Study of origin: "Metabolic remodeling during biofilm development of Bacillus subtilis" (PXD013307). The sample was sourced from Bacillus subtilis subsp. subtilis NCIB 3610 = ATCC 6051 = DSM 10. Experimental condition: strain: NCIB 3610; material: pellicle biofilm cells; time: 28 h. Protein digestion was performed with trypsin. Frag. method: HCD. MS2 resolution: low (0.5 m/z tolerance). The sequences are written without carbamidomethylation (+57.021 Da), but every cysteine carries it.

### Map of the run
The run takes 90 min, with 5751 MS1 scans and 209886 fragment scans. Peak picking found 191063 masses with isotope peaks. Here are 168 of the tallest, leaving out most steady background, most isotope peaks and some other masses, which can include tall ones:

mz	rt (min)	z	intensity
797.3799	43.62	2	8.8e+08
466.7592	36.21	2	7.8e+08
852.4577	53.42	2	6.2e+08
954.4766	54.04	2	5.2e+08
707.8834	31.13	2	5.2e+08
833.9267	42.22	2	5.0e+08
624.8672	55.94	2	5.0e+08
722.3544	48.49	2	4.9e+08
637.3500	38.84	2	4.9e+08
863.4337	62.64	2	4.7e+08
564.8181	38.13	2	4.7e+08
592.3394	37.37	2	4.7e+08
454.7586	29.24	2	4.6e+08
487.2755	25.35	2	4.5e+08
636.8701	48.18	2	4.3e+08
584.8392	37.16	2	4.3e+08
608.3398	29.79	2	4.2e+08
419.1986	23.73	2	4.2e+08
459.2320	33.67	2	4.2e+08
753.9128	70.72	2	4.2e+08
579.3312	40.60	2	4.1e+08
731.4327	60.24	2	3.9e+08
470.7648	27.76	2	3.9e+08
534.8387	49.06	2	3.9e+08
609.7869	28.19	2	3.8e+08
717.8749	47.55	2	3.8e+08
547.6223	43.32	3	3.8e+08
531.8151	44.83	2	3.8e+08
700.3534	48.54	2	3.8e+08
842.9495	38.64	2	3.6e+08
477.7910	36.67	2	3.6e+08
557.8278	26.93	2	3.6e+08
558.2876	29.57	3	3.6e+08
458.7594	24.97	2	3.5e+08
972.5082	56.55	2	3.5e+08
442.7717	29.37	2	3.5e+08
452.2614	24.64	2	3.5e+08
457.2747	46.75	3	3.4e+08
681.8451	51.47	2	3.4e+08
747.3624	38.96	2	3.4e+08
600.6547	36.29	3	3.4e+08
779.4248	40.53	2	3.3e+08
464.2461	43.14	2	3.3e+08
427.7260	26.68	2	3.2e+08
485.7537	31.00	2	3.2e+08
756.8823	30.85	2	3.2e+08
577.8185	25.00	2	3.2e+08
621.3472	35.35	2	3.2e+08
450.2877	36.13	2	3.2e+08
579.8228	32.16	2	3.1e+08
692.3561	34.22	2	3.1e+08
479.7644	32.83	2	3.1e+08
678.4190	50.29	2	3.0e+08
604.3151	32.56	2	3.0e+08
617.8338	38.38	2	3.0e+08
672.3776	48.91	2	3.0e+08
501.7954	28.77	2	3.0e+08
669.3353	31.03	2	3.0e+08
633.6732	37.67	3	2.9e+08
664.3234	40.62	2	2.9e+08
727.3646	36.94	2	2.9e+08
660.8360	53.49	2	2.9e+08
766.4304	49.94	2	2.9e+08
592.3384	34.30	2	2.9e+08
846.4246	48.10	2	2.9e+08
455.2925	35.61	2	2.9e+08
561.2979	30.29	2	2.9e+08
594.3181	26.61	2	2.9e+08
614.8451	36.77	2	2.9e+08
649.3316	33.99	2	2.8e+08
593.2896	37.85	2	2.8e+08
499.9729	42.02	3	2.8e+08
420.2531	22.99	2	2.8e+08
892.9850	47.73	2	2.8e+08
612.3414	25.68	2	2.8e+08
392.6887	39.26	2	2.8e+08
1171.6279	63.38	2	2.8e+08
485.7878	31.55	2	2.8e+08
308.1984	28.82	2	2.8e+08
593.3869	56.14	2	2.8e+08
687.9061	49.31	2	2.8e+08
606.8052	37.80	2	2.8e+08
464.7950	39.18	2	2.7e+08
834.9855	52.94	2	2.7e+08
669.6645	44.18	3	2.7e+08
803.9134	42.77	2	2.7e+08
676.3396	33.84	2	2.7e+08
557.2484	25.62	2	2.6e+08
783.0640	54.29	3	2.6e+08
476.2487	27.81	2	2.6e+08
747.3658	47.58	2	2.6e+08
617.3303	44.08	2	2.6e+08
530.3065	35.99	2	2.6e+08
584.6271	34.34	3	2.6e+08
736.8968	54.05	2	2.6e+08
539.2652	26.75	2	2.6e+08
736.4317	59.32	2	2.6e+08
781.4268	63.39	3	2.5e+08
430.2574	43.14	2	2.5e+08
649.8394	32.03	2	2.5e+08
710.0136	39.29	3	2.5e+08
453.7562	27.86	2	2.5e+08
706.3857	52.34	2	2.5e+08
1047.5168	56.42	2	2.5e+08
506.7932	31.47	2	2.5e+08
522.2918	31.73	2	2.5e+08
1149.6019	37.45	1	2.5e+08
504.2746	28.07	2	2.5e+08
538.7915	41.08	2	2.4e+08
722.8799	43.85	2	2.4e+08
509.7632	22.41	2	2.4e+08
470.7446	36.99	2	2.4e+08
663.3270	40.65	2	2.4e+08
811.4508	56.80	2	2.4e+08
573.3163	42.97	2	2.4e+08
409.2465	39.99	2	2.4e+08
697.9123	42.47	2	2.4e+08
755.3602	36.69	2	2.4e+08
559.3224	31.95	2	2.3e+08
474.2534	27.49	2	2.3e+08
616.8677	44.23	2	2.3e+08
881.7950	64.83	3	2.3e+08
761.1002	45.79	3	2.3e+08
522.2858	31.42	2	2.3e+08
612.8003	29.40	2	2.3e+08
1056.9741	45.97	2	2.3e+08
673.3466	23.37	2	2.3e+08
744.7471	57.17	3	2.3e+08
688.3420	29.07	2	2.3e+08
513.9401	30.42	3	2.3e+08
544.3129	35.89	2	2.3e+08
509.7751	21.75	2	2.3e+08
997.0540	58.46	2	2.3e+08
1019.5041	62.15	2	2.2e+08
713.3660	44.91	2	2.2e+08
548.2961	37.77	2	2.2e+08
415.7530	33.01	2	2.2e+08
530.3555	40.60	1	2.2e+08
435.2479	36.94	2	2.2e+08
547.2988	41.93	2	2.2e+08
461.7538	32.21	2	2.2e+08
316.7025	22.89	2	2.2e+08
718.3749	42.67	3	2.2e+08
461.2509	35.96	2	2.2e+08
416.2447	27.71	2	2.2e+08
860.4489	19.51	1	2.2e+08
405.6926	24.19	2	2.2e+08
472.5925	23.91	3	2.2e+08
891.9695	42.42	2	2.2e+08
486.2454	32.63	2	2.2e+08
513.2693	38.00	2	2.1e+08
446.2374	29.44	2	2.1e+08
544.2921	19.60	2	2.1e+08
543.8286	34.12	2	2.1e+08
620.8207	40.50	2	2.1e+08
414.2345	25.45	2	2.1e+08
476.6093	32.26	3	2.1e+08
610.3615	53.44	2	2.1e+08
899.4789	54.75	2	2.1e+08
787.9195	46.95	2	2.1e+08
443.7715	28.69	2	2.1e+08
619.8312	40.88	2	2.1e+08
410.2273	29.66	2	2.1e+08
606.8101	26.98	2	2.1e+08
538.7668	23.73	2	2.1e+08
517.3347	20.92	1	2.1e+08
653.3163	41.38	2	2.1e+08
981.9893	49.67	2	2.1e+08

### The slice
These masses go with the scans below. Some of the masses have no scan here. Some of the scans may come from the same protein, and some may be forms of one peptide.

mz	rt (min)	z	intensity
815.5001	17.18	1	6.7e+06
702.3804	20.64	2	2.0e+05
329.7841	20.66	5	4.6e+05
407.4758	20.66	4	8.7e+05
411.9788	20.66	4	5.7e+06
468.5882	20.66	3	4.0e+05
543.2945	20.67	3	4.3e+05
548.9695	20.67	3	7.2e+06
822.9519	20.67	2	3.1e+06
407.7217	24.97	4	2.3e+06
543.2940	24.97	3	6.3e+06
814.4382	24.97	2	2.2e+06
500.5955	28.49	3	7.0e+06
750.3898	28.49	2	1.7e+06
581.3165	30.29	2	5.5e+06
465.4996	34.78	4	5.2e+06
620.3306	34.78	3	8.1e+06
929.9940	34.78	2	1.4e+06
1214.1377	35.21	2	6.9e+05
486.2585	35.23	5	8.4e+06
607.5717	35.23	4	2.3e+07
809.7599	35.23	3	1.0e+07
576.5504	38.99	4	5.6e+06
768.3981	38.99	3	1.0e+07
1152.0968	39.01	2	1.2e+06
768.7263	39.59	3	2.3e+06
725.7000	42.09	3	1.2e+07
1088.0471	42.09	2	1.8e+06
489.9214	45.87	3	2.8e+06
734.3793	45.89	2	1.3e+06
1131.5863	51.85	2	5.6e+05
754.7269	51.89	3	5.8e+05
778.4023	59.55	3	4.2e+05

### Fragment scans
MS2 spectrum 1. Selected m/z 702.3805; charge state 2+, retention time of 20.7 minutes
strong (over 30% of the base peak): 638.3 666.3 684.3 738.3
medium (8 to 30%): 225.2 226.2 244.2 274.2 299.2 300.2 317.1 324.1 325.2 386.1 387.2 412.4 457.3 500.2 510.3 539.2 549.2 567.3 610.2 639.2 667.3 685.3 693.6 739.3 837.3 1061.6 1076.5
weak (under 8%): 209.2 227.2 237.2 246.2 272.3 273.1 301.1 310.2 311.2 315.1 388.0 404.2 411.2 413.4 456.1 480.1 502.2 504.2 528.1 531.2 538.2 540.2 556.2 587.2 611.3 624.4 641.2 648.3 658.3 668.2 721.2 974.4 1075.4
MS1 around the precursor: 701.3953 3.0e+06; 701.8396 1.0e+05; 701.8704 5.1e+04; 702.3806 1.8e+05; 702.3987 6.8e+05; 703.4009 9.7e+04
Assignments: 504.2 -> y4; 641.2 -> y5 +H; 738.3 -> y6 +P; 837.3 -> y7 +V; 974.4 -> y8 +H; 1061.6 -> y9 +S; 531.2 -> y9²⁺; 244.2 -> b3 +GVS; 567.3 -> b6 +VSH; 666.3 -> b7 +V; 721.2 -> y6-NH3; 549.2 -> b6-H2O; 648.3 -> b7-H2O; 315.1 -> a4; 539.2 -> a6; 638.3 -> a7; 693.6 -> precursor-H2O²⁺; 667.3 -> b7 M+1; 739.3 -> y6 M+1
Rank 1: GVSVSHVPHSNRK
Probability correct: 99%
Not ruled out: nothing close
From: Uncharacterized protein YqaP (yqaP, P45913)

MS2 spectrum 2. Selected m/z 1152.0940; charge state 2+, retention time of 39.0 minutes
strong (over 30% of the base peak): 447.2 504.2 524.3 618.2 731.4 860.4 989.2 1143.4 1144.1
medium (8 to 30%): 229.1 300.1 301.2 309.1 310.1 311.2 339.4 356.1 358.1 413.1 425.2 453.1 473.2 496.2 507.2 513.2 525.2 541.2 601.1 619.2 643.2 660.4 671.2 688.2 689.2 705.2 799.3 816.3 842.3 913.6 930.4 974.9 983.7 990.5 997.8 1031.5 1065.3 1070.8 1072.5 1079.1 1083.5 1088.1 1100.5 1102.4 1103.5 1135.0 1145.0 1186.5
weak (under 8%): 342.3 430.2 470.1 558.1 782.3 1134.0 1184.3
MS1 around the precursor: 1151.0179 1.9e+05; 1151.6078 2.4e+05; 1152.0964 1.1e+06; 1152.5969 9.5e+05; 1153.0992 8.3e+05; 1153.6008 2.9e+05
Assignments: 310.1 -> y2 +YK; 447.2 -> y3 +H; 504.2 -> y4 +G; 618.2 -> y5 +N; 731.4 -> y6 +I; 860.4 -> y7 +E; 989.2 -> y8 +E; 1102.4 -> y9 +L; 1031.5 -> y18²⁺; 1088.1 -> y19²⁺ +L; 356.1 -> b3 +KLN; 470.1 -> b4 +N; 541.2 -> b5 +A; 688.2 -> b6 +F; 816.3 -> b7 +Q; 930.4 -> b8 +N; 1100.5 -> b10 +GI; 430.2 -> y3-NH3; 842.3 -> y7-H2O; 1186.5 -> y10-NH3; 453.1 -> b4-NH3; 671.2 -> b6-NH3; 799.3 -> b7-NH3; 1083.5 -> b10-NH3; 513.2 -> a5; 1072.5 -> a10; 1079.1 -> b19²⁺ or y19-H2O²⁺; 1143.4 -> precursor-H2O²⁺; 1144.1 -> precursor-NH3²⁺; 619.2 -> y5 M+1; 689.2 -> b6 M+1; 1103.5 -> y9 M+1
Rank 1: KLNNAFQNGITLEEINGHYK
Probability correct: 99%
Not ruled out: nothing close
From: Uncharacterized protein YqaP (yqaP, P45913)

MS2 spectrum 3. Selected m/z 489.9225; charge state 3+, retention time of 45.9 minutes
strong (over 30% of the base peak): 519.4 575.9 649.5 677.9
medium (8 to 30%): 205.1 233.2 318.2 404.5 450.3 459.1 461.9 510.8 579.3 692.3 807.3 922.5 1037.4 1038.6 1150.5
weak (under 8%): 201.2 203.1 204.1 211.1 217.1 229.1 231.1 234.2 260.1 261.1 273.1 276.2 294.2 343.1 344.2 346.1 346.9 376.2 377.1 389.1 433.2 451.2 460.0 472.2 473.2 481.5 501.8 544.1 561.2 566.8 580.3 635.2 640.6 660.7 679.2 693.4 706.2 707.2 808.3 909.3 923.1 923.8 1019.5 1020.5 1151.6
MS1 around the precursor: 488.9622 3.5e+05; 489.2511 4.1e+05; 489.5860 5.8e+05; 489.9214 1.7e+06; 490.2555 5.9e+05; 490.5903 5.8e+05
Assignments: 294.2 -> y2 +FK; 450.3 -> y3 +R; 579.3 -> y4 +E; 692.3 -> y5 +I; 807.3 -> y6 +D; 404.5 -> y6²⁺; 922.5 -> y7 +D; 461.9 -> y7²⁺; 1037.4 -> y8 +D; 519.4 -> y8²⁺; 1150.5 -> y9 +L; 575.9 -> y9²⁺; 649.5 -> y10²⁺ +F; 677.9 -> y11²⁺ +G; 318.2 -> b3 +LGF; 276.2 -> y2-H2O; 451.2 -> y3 M+1; 580.3 -> y4 M+1; 693.4 -> y5 M+1; 808.3 -> y6 M+1; 1038.6 -> y8 M+1; 1151.6 -> y9 M+1
Rank 1: LGFLDDDIERFK
Probability correct: 99%
Not ruled out: nothing close
From: Uncharacterized protein YqaP (yqaP, P45913)

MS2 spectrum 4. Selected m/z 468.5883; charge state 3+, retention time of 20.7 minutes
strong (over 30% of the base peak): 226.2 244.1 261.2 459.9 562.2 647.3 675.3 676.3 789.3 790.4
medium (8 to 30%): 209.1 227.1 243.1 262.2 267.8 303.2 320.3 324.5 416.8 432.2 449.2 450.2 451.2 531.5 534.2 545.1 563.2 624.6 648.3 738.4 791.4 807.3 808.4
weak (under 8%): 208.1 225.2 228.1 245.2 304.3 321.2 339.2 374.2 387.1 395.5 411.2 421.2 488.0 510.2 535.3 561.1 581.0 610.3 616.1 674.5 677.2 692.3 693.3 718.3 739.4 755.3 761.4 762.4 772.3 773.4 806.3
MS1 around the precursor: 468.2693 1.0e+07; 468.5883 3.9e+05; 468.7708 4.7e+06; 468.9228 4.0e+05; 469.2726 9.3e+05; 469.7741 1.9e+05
Same neutral mass as scan 1, in a different charge state and at about the same time. The peaks in common include that scan's b3, y6 and y9²⁺.
Assignments: 303.2 -> y2 +RK; 209.1 -> y3²⁺ +N; 738.4 -> y6 +PHS; 488.0 -> y8²⁺ +HV; 531.5 -> y9²⁺ +S; 581.0 -> y10²⁺ +V; 624.6 -> y11²⁺ +S; 416.8 -> y11³⁺; 244.1 -> b3 +GVS; 451.2 -> b9²⁺; 226.2 -> b3-H2O; 739.4 -> y6 M+1
Rank 1: GVSVSHVPHSNRK
Probability correct: 99%
Not ruled out: nothing close
From: Uncharacterized protein YqaP (yqaP, P45913)

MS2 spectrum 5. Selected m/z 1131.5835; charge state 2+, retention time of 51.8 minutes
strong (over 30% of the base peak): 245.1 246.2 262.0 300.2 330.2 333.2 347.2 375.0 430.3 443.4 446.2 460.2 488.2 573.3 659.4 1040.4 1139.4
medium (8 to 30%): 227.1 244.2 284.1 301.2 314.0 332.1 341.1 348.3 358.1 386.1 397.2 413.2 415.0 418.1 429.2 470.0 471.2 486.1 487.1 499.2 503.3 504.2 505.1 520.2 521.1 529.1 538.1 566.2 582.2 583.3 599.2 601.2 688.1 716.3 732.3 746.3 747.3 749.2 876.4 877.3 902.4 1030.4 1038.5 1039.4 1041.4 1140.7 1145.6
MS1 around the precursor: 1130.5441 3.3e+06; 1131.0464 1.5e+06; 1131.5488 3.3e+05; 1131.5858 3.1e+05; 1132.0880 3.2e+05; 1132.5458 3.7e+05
Assignments: 333.2 -> y3 +SVK; 446.2 -> y4 +I; 659.4 -> y6 +NV; 902.4 -> y8 +NE; 1145.6 -> y10 +DQ; 262.0 -> b3 +GFG; 375.0 -> b4 +I; 488.2 -> b5 +L; 601.2 -> b6 +I; 716.3 -> b7 +D; 429.2 -> y4-NH3; 244.2 -> b3-H2O; 573.3 -> y10²⁺ or a6; 1030.4 -> y9 or b10
Rank 1: GFGILIDQSVSDQNENVISVK
Probability correct: 99%
Not ruled out: nothing close
From: Uncharacterized protein YqaP (yqaP, P45913)

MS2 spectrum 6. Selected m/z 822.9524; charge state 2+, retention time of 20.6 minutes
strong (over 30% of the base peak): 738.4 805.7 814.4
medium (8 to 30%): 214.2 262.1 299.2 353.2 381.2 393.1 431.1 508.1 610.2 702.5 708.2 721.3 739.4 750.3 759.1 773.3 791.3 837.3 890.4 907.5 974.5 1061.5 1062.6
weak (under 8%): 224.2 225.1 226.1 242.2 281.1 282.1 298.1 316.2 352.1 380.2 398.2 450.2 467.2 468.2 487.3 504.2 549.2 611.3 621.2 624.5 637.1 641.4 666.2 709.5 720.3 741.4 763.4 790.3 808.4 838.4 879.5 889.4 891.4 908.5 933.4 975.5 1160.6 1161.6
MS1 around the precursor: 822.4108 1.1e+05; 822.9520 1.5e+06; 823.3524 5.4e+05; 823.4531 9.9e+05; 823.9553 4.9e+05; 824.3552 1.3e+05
Against scan 1, this peptide measures about 241.14 Da heavier. The two peak together, so the shorter may have broken off the longer in the ion source. The peaks in common include scan 1's y4, y5, y6, y7, y8 and y9. Moved by the same mass: scan 1's b6 to 808.4 (b8 here), b7 to 907.5 (b9 here).
Assignments: 504.2 -> y4; 641.4 -> y5 +H; 738.4 -> y6 +P; 837.3 -> y7 +V; 974.5 -> y8 +H; 1061.5 -> y9 +S; 1160.6 -> y10 +V; 702.5 -> y13²⁺ +GVS; 759.1 -> y14²⁺ +I; 242.2 -> b2 +QI; 299.2 -> b3 +G; 398.2 -> b4 +V; 808.4 -> b8; 907.5 -> b9 +V; 487.3 -> y4-NH3; 720.3 -> y6-H2O; 721.3 -> y6-NH3; 224.2 -> b2-H2O; 225.1 -> b2-NH3; 281.1 -> b3-H2O; 380.2 -> b4-H2O; 381.2 -> b4-NH3; 467.2 -> b5-H2O; 468.2 -> b5-NH3; 791.3 -> b8-NH3; 889.4 -> b9-H2O; 890.4 -> b9-NH3; 214.2 -> a2; 879.5 -> a9; 739.4 -> y6 M+1; 838.4 -> y7 M+1; 891.4 -> b9-NH3 M+1; 908.5 -> b9 M+1; 975.5 -> y8 M+1; 1062.6 -> y9 M+1; 1161.6 -> y10 M+1
Rank 1: QIGVSVSHVPHSNRK
Probability correct: 99%
Not ruled out: nothing close
From: Uncharacterized protein YqaP (yqaP, P45913)

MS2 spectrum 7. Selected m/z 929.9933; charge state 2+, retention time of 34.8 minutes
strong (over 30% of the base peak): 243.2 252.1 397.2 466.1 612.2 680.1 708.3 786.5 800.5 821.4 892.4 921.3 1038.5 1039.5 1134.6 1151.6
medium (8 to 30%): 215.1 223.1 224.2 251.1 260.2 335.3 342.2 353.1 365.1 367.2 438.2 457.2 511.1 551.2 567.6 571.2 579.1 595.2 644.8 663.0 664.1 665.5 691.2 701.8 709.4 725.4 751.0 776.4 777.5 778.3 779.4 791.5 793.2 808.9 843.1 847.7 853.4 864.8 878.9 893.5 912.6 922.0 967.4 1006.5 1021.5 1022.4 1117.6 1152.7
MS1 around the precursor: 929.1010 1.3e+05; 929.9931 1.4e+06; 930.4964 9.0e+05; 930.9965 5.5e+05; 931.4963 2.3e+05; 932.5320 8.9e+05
Assignments: 260.2 -> y2 +IK; 397.2 -> y3 +H; 511.1 -> y4 +N; 612.2 -> y5 +T; 725.4 -> y6 +I; 853.4 -> y7 +Q; 967.4 -> y8 +N; 1038.5 -> y9 +A; 1151.6 -> y10 +I; 644.8 -> y11²⁺ +H; 701.8 -> y12²⁺ +N; 808.9 -> y14²⁺ +VD; 243.2 -> b2 +IE; 342.2 -> b3 +V; 457.2 -> b4 +D; 571.2 -> b5 +N; 708.3 -> b6 +H; 821.4 -> b7 +I; 892.4 -> b8 +A; 1006.5 -> b9 +N; 1134.6 -> b10 +Q; 800.5 -> b14²⁺; 595.2 -> y5-NH3; 1021.5 -> y9-NH3; 691.2 -> b6-NH3; 215.1 -> a2; 793.2 -> a7; 921.3 -> precursor-H2O²⁺; 709.4 -> b6 M+1; 893.5 -> b8 M+1; 1022.4 -> y9-NH3 M+1; 1039.5 -> y9 M+1; 1152.7 -> y10 M+1
Rank 1: IEVDNHIANQITNHIK
Probability correct: 99%
Not ruled out: nothing close
From: Uncharacterized protein YqaP (yqaP, P45913)

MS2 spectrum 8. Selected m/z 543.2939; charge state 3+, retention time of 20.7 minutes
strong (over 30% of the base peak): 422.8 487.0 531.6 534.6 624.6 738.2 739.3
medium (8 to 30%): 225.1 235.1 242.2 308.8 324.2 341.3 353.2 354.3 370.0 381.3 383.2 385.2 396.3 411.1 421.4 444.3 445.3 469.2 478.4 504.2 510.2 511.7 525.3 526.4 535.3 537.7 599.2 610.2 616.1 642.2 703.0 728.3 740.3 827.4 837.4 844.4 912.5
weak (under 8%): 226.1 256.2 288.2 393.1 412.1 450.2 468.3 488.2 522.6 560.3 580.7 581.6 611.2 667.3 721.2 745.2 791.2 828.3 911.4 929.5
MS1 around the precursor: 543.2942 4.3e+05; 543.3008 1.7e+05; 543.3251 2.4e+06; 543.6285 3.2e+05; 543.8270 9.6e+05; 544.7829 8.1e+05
Compared with scan 6, this peptide measures about 17.03 Da lighter. Shared peaks include scan 6's y4, y6 and y7. Moved by the same mass: scan 6's b2 to 225.1, b4 to 381.3, b8 to 791.2.
Assignments: 504.2 -> y4; 738.2 -> y6 +PH; 837.4 -> y7 +V; 531.6 -> y9²⁺ +SH; 580.7 -> y10²⁺ +V; 624.6 -> y11²⁺ +S; 225.1 -> b2 +[Gln->pyro-Glu]-QI; 381.3 -> b4 +GV; 468.3 -> b5 +S; 791.2 -> b8 +VSH; 396.3 -> b8²⁺; 450.2 -> b5-H2O
Rank 1: [Gln->pyro-Glu]-QIGVSVSHVPHSNRK
Probability correct: 99%
Not ruled out: nothing close
From: Uncharacterized protein YqaP (yqaP, P45913)

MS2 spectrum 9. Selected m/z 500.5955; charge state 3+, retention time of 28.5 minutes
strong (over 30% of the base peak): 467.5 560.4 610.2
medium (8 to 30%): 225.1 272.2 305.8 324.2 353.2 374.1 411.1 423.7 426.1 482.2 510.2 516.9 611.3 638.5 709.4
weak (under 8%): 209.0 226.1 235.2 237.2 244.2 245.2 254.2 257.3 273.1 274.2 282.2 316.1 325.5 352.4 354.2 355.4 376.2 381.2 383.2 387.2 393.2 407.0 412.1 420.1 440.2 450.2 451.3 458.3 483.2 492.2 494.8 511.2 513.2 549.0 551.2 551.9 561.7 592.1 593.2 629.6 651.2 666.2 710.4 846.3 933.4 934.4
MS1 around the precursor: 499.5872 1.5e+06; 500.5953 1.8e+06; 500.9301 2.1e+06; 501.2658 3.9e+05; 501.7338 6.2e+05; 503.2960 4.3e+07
Relative to scan 8, the neutral mass is about 128.10 Da lighter. Shared peaks include scan 8's b2 and b4. Moved by the same mass, divided by the ion's charge: that scan's y4 to 376.2 (y3 here), y6 to 610.2 (y5 here), y7 to 709.4 (y6 here), y9²⁺ to 467.5 (y8²⁺ here), y10²⁺ to 516.9 (y9²⁺ here).
Assignments: 376.2 -> y3 +SNR; 513.2 -> y4 +H; 610.2 -> y5 +P; 709.4 -> y6 +V; 423.7 -> y7²⁺ +H; 933.4 -> y8 +S; 467.5 -> y8²⁺; 516.9 -> y9²⁺ +V; 560.4 -> y10²⁺ +S; 374.1 -> y10³⁺; 638.5 -> y12²⁺ +GV; 426.1 -> y12³⁺; 225.1 -> b2 +[Gln->pyro-Glu]-QI; 282.2 -> b3 +G; 381.2 -> b4 +V; 272.2 -> y2-NH3; 254.2 -> a3; 353.2 -> a4; 305.8 -> y5²⁺ or y8-H2O³⁺; 611.3 -> y5 M+1; 710.4 -> y6 M+1; 934.4 -> y8 M+1
Rank 1: [Gln->pyro-Glu]-QIGVSVSHVPHSNR
Probability correct: 99%
Not ruled out: nothing close
From: Uncharacterized protein YqaP (yqaP, P45913)

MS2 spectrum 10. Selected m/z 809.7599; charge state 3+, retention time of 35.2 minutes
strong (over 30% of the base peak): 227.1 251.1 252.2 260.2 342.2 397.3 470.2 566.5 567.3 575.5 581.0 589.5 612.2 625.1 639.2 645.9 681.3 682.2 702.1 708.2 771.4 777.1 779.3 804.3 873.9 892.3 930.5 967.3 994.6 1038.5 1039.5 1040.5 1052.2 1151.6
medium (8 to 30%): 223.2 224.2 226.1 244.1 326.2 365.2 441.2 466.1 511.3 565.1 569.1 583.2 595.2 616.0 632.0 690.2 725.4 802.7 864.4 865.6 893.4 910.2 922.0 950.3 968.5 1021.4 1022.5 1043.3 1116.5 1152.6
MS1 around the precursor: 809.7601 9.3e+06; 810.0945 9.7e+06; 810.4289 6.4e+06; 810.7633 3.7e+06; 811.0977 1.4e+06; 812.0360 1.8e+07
Against scan 7, this peptide measures about 568.29 Da heavier. Recurring here: that scan's y3, y4, y5, y6, y8, y9, y10 and y12²⁺.
Assignments: 260.2 -> y2 +IK; 397.3 -> y3 +H; 511.3 -> y4 +N; 612.2 -> y5 +T; 725.4 -> y6 +I; 967.3 -> y8 +NQ; 1038.5 -> y9 +A; 1151.6 -> y10 +I; 702.1 -> y12²⁺ +NH; 873.9 -> y15²⁺ +EVD; 1116.5 -> y19²⁺; 326.2 -> b3 +VPE; 441.2 -> b4 +D; 569.1 -> b5 +K; 639.2 -> b11²⁺; 595.2 -> y5-NH3; 1021.4 -> y9-NH3; 864.4 -> y15-H2O²⁺; 1022.5 -> y9-NH3 M+1; 1039.5 -> y9 M+1; 1152.6 -> y10 M+1
Rank 1: VPEDKIEVDNHIANQITNHIK
Probability correct: 99%
Not ruled out: nothing close
From: Uncharacterized protein YqaP (yqaP, P45913)

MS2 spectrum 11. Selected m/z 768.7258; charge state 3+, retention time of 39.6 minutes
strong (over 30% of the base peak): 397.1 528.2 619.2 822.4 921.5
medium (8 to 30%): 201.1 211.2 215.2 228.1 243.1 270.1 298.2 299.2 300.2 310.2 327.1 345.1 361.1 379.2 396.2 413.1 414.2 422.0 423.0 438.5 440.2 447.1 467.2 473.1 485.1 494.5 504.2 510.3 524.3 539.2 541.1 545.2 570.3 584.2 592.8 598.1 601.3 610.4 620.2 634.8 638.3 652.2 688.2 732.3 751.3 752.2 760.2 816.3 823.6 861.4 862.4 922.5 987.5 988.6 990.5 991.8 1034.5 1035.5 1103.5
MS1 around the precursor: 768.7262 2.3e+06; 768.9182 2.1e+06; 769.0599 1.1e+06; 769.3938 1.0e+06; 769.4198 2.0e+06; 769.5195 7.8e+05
Against scan 2, this peptide measures about 0.98 Da heavier. Shared peaks include scan 2's b7, y2, y3 and y4.
Assignments: 310.2 -> y2 +YK; 447.1 -> y3 +H; 504.2 -> y4 +G; 619.2 -> y5 +N[Deamidated]; 732.3 -> y6 +I; 861.4 -> y7 +E; 990.5 -> y8 +E; 1103.5 -> y9 +L; 816.3 -> b7; 987.5 -> b9 +NG; 494.5 -> b9²⁺; 601.3 -> b11²⁺ or y5-H2O; 620.2 -> y5 M+1; 862.4 -> y7 M+1; 988.6 -> b9 M+1
Rank 1: KLNNAFQNGITLEEIN[Deamidated]GHYK
Probability correct: 98%
Not ruled out: nothing close
From: Uncharacterized protein YqaP (yqaP, P45913)

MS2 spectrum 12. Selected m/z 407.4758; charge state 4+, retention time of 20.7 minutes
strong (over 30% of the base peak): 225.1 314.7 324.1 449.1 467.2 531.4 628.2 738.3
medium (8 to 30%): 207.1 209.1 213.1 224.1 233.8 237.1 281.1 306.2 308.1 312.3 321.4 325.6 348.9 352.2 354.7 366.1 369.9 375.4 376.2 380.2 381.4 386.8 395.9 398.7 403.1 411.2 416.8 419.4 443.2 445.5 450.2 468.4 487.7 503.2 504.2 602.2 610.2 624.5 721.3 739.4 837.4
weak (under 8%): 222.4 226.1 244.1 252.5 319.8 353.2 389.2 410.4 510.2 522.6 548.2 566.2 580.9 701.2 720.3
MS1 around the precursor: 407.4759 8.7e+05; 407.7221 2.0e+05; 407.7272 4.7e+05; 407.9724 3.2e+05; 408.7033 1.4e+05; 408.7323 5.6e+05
Compared with scan 6, this peptide measures about 18.02 Da lighter. Shared peaks include that scan's y4, y6 and y7.
Assignments: 504.2 -> y4; 252.5 -> y4²⁺; 738.3 -> y6 +PH; 837.4 -> y7 +V; 419.4 -> y7²⁺; 487.7 -> y8²⁺ +H; 531.4 -> y9²⁺ +S; 580.9 -> y10²⁺ +V; 467.2 -> b5; 566.2 -> b6 +V; 395.9 -> b8²⁺ +SH; 445.5 -> b9²⁺ +V; 720.3 -> y6-H2O; 721.3 -> y6-NH3; 224.1 -> b2-H2O; 225.1 -> b2-NH3; 281.1 -> b3-H2O; 380.2 -> b4-H2O; 449.1 -> b5-H2O; 548.2 -> b6-H2O; 403.1 -> precursor-H2O⁴⁺; 450.2 -> b5-H2O M+1; 739.4 -> y6 M+1
Rank 1: QIGVS[Dehydrated]VSHVPHSNRK
Probability correct: 75%
Not ruled out: nothing close
From: Uncharacterized protein YqaP (yqaP, P45913), if the peptide is right

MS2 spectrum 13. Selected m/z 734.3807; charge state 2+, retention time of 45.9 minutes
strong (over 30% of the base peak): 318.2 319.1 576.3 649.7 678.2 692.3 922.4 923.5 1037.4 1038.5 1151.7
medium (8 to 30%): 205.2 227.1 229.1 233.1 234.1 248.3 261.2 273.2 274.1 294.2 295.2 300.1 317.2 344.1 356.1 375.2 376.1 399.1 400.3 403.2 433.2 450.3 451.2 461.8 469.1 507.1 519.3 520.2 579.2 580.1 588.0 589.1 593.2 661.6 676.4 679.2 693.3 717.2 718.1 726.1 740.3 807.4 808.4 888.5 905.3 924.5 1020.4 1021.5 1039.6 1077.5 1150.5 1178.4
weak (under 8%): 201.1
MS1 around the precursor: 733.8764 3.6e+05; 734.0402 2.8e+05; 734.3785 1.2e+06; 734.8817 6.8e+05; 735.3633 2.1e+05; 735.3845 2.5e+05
Same neutral mass as scan 3, in a different charge state and at about the same time. Recurring here: scan 3's y6, y7, y7²⁺, y8, y8²⁺, y9, y10²⁺ and y11²⁺.
Assignments: 294.2 -> y2 +FK; 450.3 -> y3 +R; 579.2 -> y4 +E; 692.3 -> y5 +I; 807.4 -> y6 +D; 922.4 -> y7 +D; 461.8 -> y7²⁺; 1037.4 -> y8 +D; 519.3 -> y8²⁺; 1150.5 -> y9 +L; 649.7 -> y10²⁺ +F; 678.2 -> y11²⁺ +G; 318.2 -> b3 +LGF; 1020.4 -> y8-NH3; 300.1 -> b3-H2O; 403.2 -> a4; 1021.5 -> y8-NH3 M+1
Rank 1: LGFLDDDIERFK
Probability correct: 99%
Not ruled out: nothing close
From: Uncharacterized protein YqaP (yqaP, P45913)

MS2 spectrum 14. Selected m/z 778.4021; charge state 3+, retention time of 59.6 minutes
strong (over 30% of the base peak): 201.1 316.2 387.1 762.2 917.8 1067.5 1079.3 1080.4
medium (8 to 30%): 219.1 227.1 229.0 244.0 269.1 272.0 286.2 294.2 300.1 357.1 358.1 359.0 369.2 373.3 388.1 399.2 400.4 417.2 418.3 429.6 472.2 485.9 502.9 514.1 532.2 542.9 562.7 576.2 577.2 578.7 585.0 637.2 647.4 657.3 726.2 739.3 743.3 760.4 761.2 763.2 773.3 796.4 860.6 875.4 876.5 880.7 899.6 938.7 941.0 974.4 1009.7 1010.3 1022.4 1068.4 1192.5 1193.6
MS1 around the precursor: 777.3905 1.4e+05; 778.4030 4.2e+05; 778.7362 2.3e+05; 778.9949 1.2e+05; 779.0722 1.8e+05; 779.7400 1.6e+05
Assignments: 417.2 -> y3 +IER; 532.2 -> y4 +D; 762.2 -> y6 +DD; 875.4 -> y7 +L; 1022.4 -> y8 +F; 1079.3 -> y9 +G; 1192.5 -> y10 +L; 739.3 -> y12²⁺ +SK[Butyryl]; 796.4 -> y13²⁺ +L; 860.6 -> y14²⁺ +E; 917.8 -> y15²⁺ +N; 974.4 -> y16²⁺ +I; 1009.7 -> y17²⁺ +A; 1067.5 -> y18²⁺ +D; 201.1 -> b2 +SL; 316.2 -> b3 +D; 387.1 -> b4 +A; 743.3 -> b7 +INE; 286.2 -> y2-H2O; 399.2 -> y3-H2O; 726.2 -> b7-NH3; 647.4 -> b12-H2O²⁺ or y5; 388.1 -> b4 M+1; 763.2 -> y6 M+1; 876.5 -> y7 M+1; 1080.4 -> y9 M+1
Rank 1: SLDAINELSK[Butyryl]LGFLDDDIER
Probability correct: 60%
Not ruled out: nothing close
From: Uncharacterized protein YqaP (yqaP, P45913), if the peptide is right

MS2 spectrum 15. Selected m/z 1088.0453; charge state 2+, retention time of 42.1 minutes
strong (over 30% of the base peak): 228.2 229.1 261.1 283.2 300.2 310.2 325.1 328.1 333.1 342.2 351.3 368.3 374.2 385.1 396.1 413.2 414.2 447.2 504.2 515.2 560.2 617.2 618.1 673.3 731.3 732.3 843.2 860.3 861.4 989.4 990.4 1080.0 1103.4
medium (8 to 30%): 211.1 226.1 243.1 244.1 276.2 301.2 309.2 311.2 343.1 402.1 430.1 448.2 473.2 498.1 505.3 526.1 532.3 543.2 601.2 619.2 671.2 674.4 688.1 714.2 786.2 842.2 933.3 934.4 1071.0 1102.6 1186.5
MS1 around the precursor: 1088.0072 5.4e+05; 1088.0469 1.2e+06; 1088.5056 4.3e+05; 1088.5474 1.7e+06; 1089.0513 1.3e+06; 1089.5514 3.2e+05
Compared with scan 2, this peptide measures about 128.10 Da lighter. Shared peaks include scan 2's y2, y3, y4, y5, y6, y7, y8 and y9. Moved by the same mass: that scan's b3 to 228.2 (b2 here), b4 to 342.2 (b3 here), b5 to 413.2 (b4 here), b6 to 560.2 (b5 here), b7 to 688.1 (b6 here).
Assignments: 310.2 -> y2 +YK; 447.2 -> y3 +H; 504.2 -> y4 +G; 618.1 -> y5 +N; 731.3 -> y6 +I; 860.3 -> y7 +E; 989.4 -> y8 +E; 1102.6 -> y9 +L; 228.2 -> b2 +LN; 342.2 -> b3 +N; 413.2 -> b4 +A; 560.2 -> b5 +F; 688.1 -> b6 +Q; 1186.5 -> b11; 430.1 -> y3-NH3; 601.2 -> y5-NH3; 211.1 -> b2-NH3; 325.1 -> b3-NH3; 396.1 -> b4-NH3; 543.2 -> b5-NH3; 671.2 -> b6-NH3; 842.2 -> b8-NH3; 532.3 -> a5; 414.2 -> b4 M+1; 448.2 -> y3 M+1; 619.2 -> y5 M+1; 861.4 -> y7 M+1; 990.4 -> y8 M+1
Rank 1: LNNAFQNGITLEEINGHYK
Probability correct: 99%
Not ruled out: nothing close
From: Uncharacterized protein YqaP (yqaP, P45913)

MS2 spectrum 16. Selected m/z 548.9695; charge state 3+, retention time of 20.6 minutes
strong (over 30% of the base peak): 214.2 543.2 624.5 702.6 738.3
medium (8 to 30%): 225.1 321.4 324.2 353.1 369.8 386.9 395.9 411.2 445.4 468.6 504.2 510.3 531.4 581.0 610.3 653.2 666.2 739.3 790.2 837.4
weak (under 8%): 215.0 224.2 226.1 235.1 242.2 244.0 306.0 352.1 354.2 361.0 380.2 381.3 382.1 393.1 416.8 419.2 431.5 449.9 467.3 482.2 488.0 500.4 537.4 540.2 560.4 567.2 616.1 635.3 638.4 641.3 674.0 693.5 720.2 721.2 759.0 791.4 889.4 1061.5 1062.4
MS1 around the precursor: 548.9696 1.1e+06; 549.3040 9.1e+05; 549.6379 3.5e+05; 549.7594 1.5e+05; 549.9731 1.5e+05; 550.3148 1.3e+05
Same neutral mass as scan 6, at another charge and at about the same time. The peaks in common include that scan's b2, y4, y5, y6, y7, y9, y13²⁺ and y14²⁺.
Assignments: 504.2 -> y4; 641.3 -> y5 +H; 321.4 -> y5²⁺; 738.3 -> y6 +P; 369.8 -> y6²⁺; 837.4 -> y7 +V; 419.2 -> y7²⁺; 488.0 -> y8²⁺ +H; 1061.5 -> y9 +S; 531.4 -> y9²⁺; 581.0 -> y10²⁺ +V; 624.5 -> y11²⁺ +S; 674.0 -> y12²⁺ +V; 702.6 -> y13²⁺ +G; 468.6 -> y13³⁺; 759.0 -> y14²⁺ +I; 242.2 -> b2 +QI; 225.1 -> b2-NH3; 380.2 -> b4-H2O; 653.2 -> b7-H2O; 395.9 -> b8-H2O²⁺; 889.4 -> b9-H2O; 445.4 -> b9-H2O²⁺; 214.2 -> a2; 543.2 -> precursor-H2O³⁺; 739.3 -> y6 M+1
Rank 1: QIGVSVSHVPHSNRK
Probability correct: 99%
Not ruled out: nothing close
From: Uncharacterized protein YqaP (yqaP, P45913)

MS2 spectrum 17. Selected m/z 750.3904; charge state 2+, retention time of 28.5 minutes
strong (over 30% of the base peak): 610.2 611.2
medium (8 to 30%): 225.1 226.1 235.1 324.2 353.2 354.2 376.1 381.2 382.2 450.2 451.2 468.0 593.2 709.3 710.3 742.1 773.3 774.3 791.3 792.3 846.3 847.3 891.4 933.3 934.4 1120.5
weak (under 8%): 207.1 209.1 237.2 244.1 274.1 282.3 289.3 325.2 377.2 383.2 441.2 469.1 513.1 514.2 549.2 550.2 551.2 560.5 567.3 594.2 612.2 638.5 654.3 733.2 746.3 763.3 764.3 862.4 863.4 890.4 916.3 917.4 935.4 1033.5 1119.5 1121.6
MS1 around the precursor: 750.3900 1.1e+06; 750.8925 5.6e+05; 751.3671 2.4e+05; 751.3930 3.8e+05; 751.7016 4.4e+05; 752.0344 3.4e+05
Same neutral mass as scan 9, at another charge and at about the same time. Recurring here: that scan's b3, b4, y3, y4, y5, y6, y8 and y12²⁺.
Assignments: 289.3 -> y2 +NR; 376.1 -> y3 +S; 513.1 -> y4 +H; 610.2 -> y5 +P; 709.3 -> y6 +V; 846.3 -> y7 +H; 933.3 -> y8 +S; 1119.5 -> y10 +SV; 638.5 -> y12²⁺ +GV; 225.1 -> b2 +[Gln->pyro-Glu]-QI; 282.3 -> b3 +G; 381.2 -> b4 +V; 468.0 -> b5 +S; 567.3 -> b6 +V; 654.3 -> b7 +S; 791.3 -> b8 +H; 890.4 -> b9 +V; 593.2 -> y5-NH3; 207.1 -> b2-H2O; 450.2 -> b5-H2O; 549.2 -> b6-H2O; 550.2 -> b6-NH3; 773.3 -> b8-H2O; 353.2 -> a4; 862.4 -> a9; 377.2 -> y3 M+1; 469.1 -> b5 M+1; 594.2 -> y5-NH3 M+1
Rank 1: [Gln->pyro-Glu]-QIGVSVSHVPHSNR
Probability correct: 99%
Not ruled out: nothing close
From: Uncharacterized protein YqaP (yqaP, P45913)

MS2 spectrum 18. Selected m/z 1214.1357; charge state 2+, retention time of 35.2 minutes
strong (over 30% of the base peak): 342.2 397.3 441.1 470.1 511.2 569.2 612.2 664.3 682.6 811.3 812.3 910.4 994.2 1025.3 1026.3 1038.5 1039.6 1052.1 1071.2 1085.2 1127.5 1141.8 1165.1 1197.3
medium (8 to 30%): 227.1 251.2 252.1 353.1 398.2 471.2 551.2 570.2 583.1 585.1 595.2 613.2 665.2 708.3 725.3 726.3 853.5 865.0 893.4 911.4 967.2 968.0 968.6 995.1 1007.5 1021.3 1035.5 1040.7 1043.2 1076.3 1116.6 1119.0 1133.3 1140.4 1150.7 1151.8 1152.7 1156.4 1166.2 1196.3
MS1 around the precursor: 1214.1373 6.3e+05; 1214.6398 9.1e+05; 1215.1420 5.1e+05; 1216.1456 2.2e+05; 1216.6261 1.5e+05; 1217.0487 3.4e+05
The same neutral mass as scan 10, in a different charge state and at about the same time. The peaks in common include scan 10's b4, b5, y3, y4, y5, y6 and y9.
Assignments: 397.3 -> y3 +HIK; 511.2 -> y4 +N; 612.2 -> y5 +T; 725.3 -> y6 +I; 853.5 -> y7 +Q; 1038.5 -> y9 +AN; 994.2 -> y17²⁺; 441.1 -> b4; 569.2 -> b5 +K; 811.3 -> b7 +IE; 910.4 -> b8 +V; 1025.3 -> b9 +D; 708.3 -> y6-NH3; 551.2 -> b5-H2O; 664.3 -> b6-H2O; 893.4 -> b8-NH3; 398.2 -> y3 M+1; 570.2 -> b5 M+1; 613.2 -> y5 M+1; 1039.6 -> y9 M+1
Rank 1: VPEDKIEVDNHIANQITNHIK
Probability correct: 99%
Not ruled out: nothing close
From: Uncharacterized protein YqaP (yqaP, P45913)

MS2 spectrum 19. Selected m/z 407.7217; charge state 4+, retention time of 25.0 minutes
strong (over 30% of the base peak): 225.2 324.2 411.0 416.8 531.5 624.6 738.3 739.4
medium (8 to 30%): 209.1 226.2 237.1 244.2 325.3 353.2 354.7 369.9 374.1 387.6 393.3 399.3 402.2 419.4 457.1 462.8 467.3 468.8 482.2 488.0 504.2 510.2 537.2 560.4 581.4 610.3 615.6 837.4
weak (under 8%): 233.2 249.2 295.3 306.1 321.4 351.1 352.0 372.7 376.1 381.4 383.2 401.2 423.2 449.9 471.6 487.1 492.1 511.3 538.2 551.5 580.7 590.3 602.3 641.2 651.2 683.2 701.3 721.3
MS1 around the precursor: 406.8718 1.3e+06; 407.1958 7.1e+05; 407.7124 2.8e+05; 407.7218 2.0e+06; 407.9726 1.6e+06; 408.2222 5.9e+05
The same neutral mass as scan 8, at another charge, but 4 min later. The peaks in common include that scan's y4, y6, y7, y9²⁺, y10²⁺ and y11²⁺.
Assignments: 209.1 -> y3²⁺ +NRK; 504.2 -> y4 +S; 641.2 -> y5 +H; 738.3 -> y6 +P; 837.4 -> y7 +V; 419.4 -> y7²⁺; 488.0 -> y8²⁺ +H; 531.5 -> y9²⁺ +S; 354.7 -> y9³⁺; 580.7 -> y10²⁺ +V; 624.6 -> y11²⁺ +S; 416.8 -> y11³⁺; 468.8 -> y13³⁺ +GV; 487.1 -> y4-NH3; 721.3 -> y6-NH3; 353.2 -> a4; 739.4 -> y6 M+1
Rank 1: [Gln->pyro-Glu]-QIGVSVSHVPHSNRK
Probability correct: 99%
Not ruled out: nothing close
From: Uncharacterized protein YqaP (yqaP, P45913)

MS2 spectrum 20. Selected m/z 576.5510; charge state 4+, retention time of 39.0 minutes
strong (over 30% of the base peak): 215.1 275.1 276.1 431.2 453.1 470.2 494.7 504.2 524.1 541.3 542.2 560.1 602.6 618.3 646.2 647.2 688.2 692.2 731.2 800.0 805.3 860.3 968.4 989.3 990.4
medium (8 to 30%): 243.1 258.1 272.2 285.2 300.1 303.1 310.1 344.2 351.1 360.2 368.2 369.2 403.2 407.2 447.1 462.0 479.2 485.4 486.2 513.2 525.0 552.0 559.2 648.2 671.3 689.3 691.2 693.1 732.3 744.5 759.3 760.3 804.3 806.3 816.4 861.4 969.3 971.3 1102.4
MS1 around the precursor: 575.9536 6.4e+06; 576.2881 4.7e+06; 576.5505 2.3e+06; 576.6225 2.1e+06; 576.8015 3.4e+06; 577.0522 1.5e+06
Same neutral mass as scan 2, in a different charge state and at about the same time. Recurring here: scan 2's y2, y3, y4, y5, y6, y7, y8 and y9.
Assignments: 310.1 -> y2 +YK; 447.1 -> y3 +H; 504.2 -> y4 +G; 618.3 -> y5 +N; 731.2 -> y6 +I; 860.3 -> y7 +E; 989.3 -> y8 +E; 1102.4 -> y9 +L; 602.6 -> y10²⁺ +T; 744.5 -> y13²⁺ +NGI; 470.2 -> b4; 541.3 -> b5 +A; 816.4 -> b7 +FQ; 671.3 -> b6-NH3; 513.2 -> a5; 688.2 -> b6 or y18³⁺; 542.2 -> b5 M+1; 732.3 -> y6 M+1; 861.4 -> y7 M+1; 990.4 -> y8 M+1
Rank 1: KLNNAFQNGITLEEINGHYK
Probability correct: 99%
Not ruled out: nothing close
From: Uncharacterized protein YqaP (yqaP, P45913)

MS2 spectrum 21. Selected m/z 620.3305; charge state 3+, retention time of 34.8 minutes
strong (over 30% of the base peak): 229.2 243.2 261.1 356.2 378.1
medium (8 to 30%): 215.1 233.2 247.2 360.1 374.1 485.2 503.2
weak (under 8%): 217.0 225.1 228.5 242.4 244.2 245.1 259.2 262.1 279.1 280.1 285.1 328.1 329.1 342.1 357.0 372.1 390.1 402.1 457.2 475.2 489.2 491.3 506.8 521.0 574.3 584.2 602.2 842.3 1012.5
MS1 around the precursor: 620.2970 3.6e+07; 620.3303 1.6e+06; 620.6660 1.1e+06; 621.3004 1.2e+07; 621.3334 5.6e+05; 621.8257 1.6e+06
Assignments: 243.2 -> b2 +IE; 457.2 -> b4 +VD; 229.2 -> b4²⁺; 225.1 -> b2-H2O; 215.1 -> a2
Rank 1: IEVDNHIANQITNHIK
Probability correct: 60%
Not ruled out: nothing close
From: Uncharacterized protein YqaP (yqaP, P45913), if the peptide is right

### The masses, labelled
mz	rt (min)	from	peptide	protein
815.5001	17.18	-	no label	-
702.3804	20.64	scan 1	GVSVSHVPHSNRK	yqaP
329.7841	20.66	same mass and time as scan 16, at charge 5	QIGVSVSHVPHSNRK	yqaP
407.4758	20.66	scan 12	QIGVS[Dehydrated]VSHVPHSNRK (uncertain)	yqaP, if the peptide is right
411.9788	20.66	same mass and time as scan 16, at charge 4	QIGVSVSHVPHSNRK	yqaP
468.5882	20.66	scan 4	GVSVSHVPHSNRK	yqaP
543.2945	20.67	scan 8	[Gln->pyro-Glu]-QIGVSVSHVPHSNRK	yqaP
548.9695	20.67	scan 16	QIGVSVSHVPHSNRK	yqaP
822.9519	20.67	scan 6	QIGVSVSHVPHSNRK	yqaP
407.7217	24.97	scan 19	[Gln->pyro-Glu]-QIGVSVSHVPHSNRK	yqaP
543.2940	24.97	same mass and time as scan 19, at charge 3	[Gln->pyro-Glu]-QIGVSVSHVPHSNRK	yqaP
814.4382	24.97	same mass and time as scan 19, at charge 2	[Gln->pyro-Glu]-QIGVSVSHVPHSNRK	yqaP
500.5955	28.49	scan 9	[Gln->pyro-Glu]-QIGVSVSHVPHSNR	yqaP
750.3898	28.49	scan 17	[Gln->pyro-Glu]-QIGVSVSHVPHSNR	yqaP
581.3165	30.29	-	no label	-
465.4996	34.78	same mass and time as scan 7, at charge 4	IEVDNHIANQITNHIK	yqaP
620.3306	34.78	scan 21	IEVDNHIANQITNHIK (uncertain)	yqaP, if the peptide is right
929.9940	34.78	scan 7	IEVDNHIANQITNHIK	yqaP
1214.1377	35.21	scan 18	VPEDKIEVDNHIANQITNHIK	yqaP
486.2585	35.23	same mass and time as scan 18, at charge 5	VPEDKIEVDNHIANQITNHIK	yqaP
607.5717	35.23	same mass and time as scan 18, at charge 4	VPEDKIEVDNHIANQITNHIK	yqaP
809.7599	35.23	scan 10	VPEDKIEVDNHIANQITNHIK	yqaP
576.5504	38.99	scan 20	KLNNAFQNGITLEEINGHYK	yqaP
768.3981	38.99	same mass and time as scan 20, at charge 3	KLNNAFQNGITLEEINGHYK	yqaP
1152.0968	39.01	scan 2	KLNNAFQNGITLEEINGHYK	yqaP
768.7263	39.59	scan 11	KLNNAFQNGITLEEIN[Deamidated]GHYK	yqaP
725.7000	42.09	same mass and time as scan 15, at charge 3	LNNAFQNGITLEEINGHYK	yqaP
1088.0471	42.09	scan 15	LNNAFQNGITLEEINGHYK	yqaP
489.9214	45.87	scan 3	LGFLDDDIERFK	yqaP
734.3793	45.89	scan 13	LGFLDDDIERFK	yqaP
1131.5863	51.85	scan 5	GFGILIDQSVSDQNENVISVK	yqaP
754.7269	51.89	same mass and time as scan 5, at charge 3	GFGILIDQSVSDQNENVISVK	yqaP
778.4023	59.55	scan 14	SLDAINELSK[Butyryl]LGFLDDDIER (uncertain)	yqaP, if the peptide is right

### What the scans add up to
- Scans 1, 2, 3, 4, 5, 6, 7, 8, 9, 10, 11, 13, 15, 16, 17, 18, 19 and 20: 9 peptides of Uncharacterized protein YqaP (yqaP, P45913). These scans cover residues 16-30, 48-59, 69-89, 97-117 and 133-152 of its 309 residues. Scans 12, 14 and 21 may belong here too.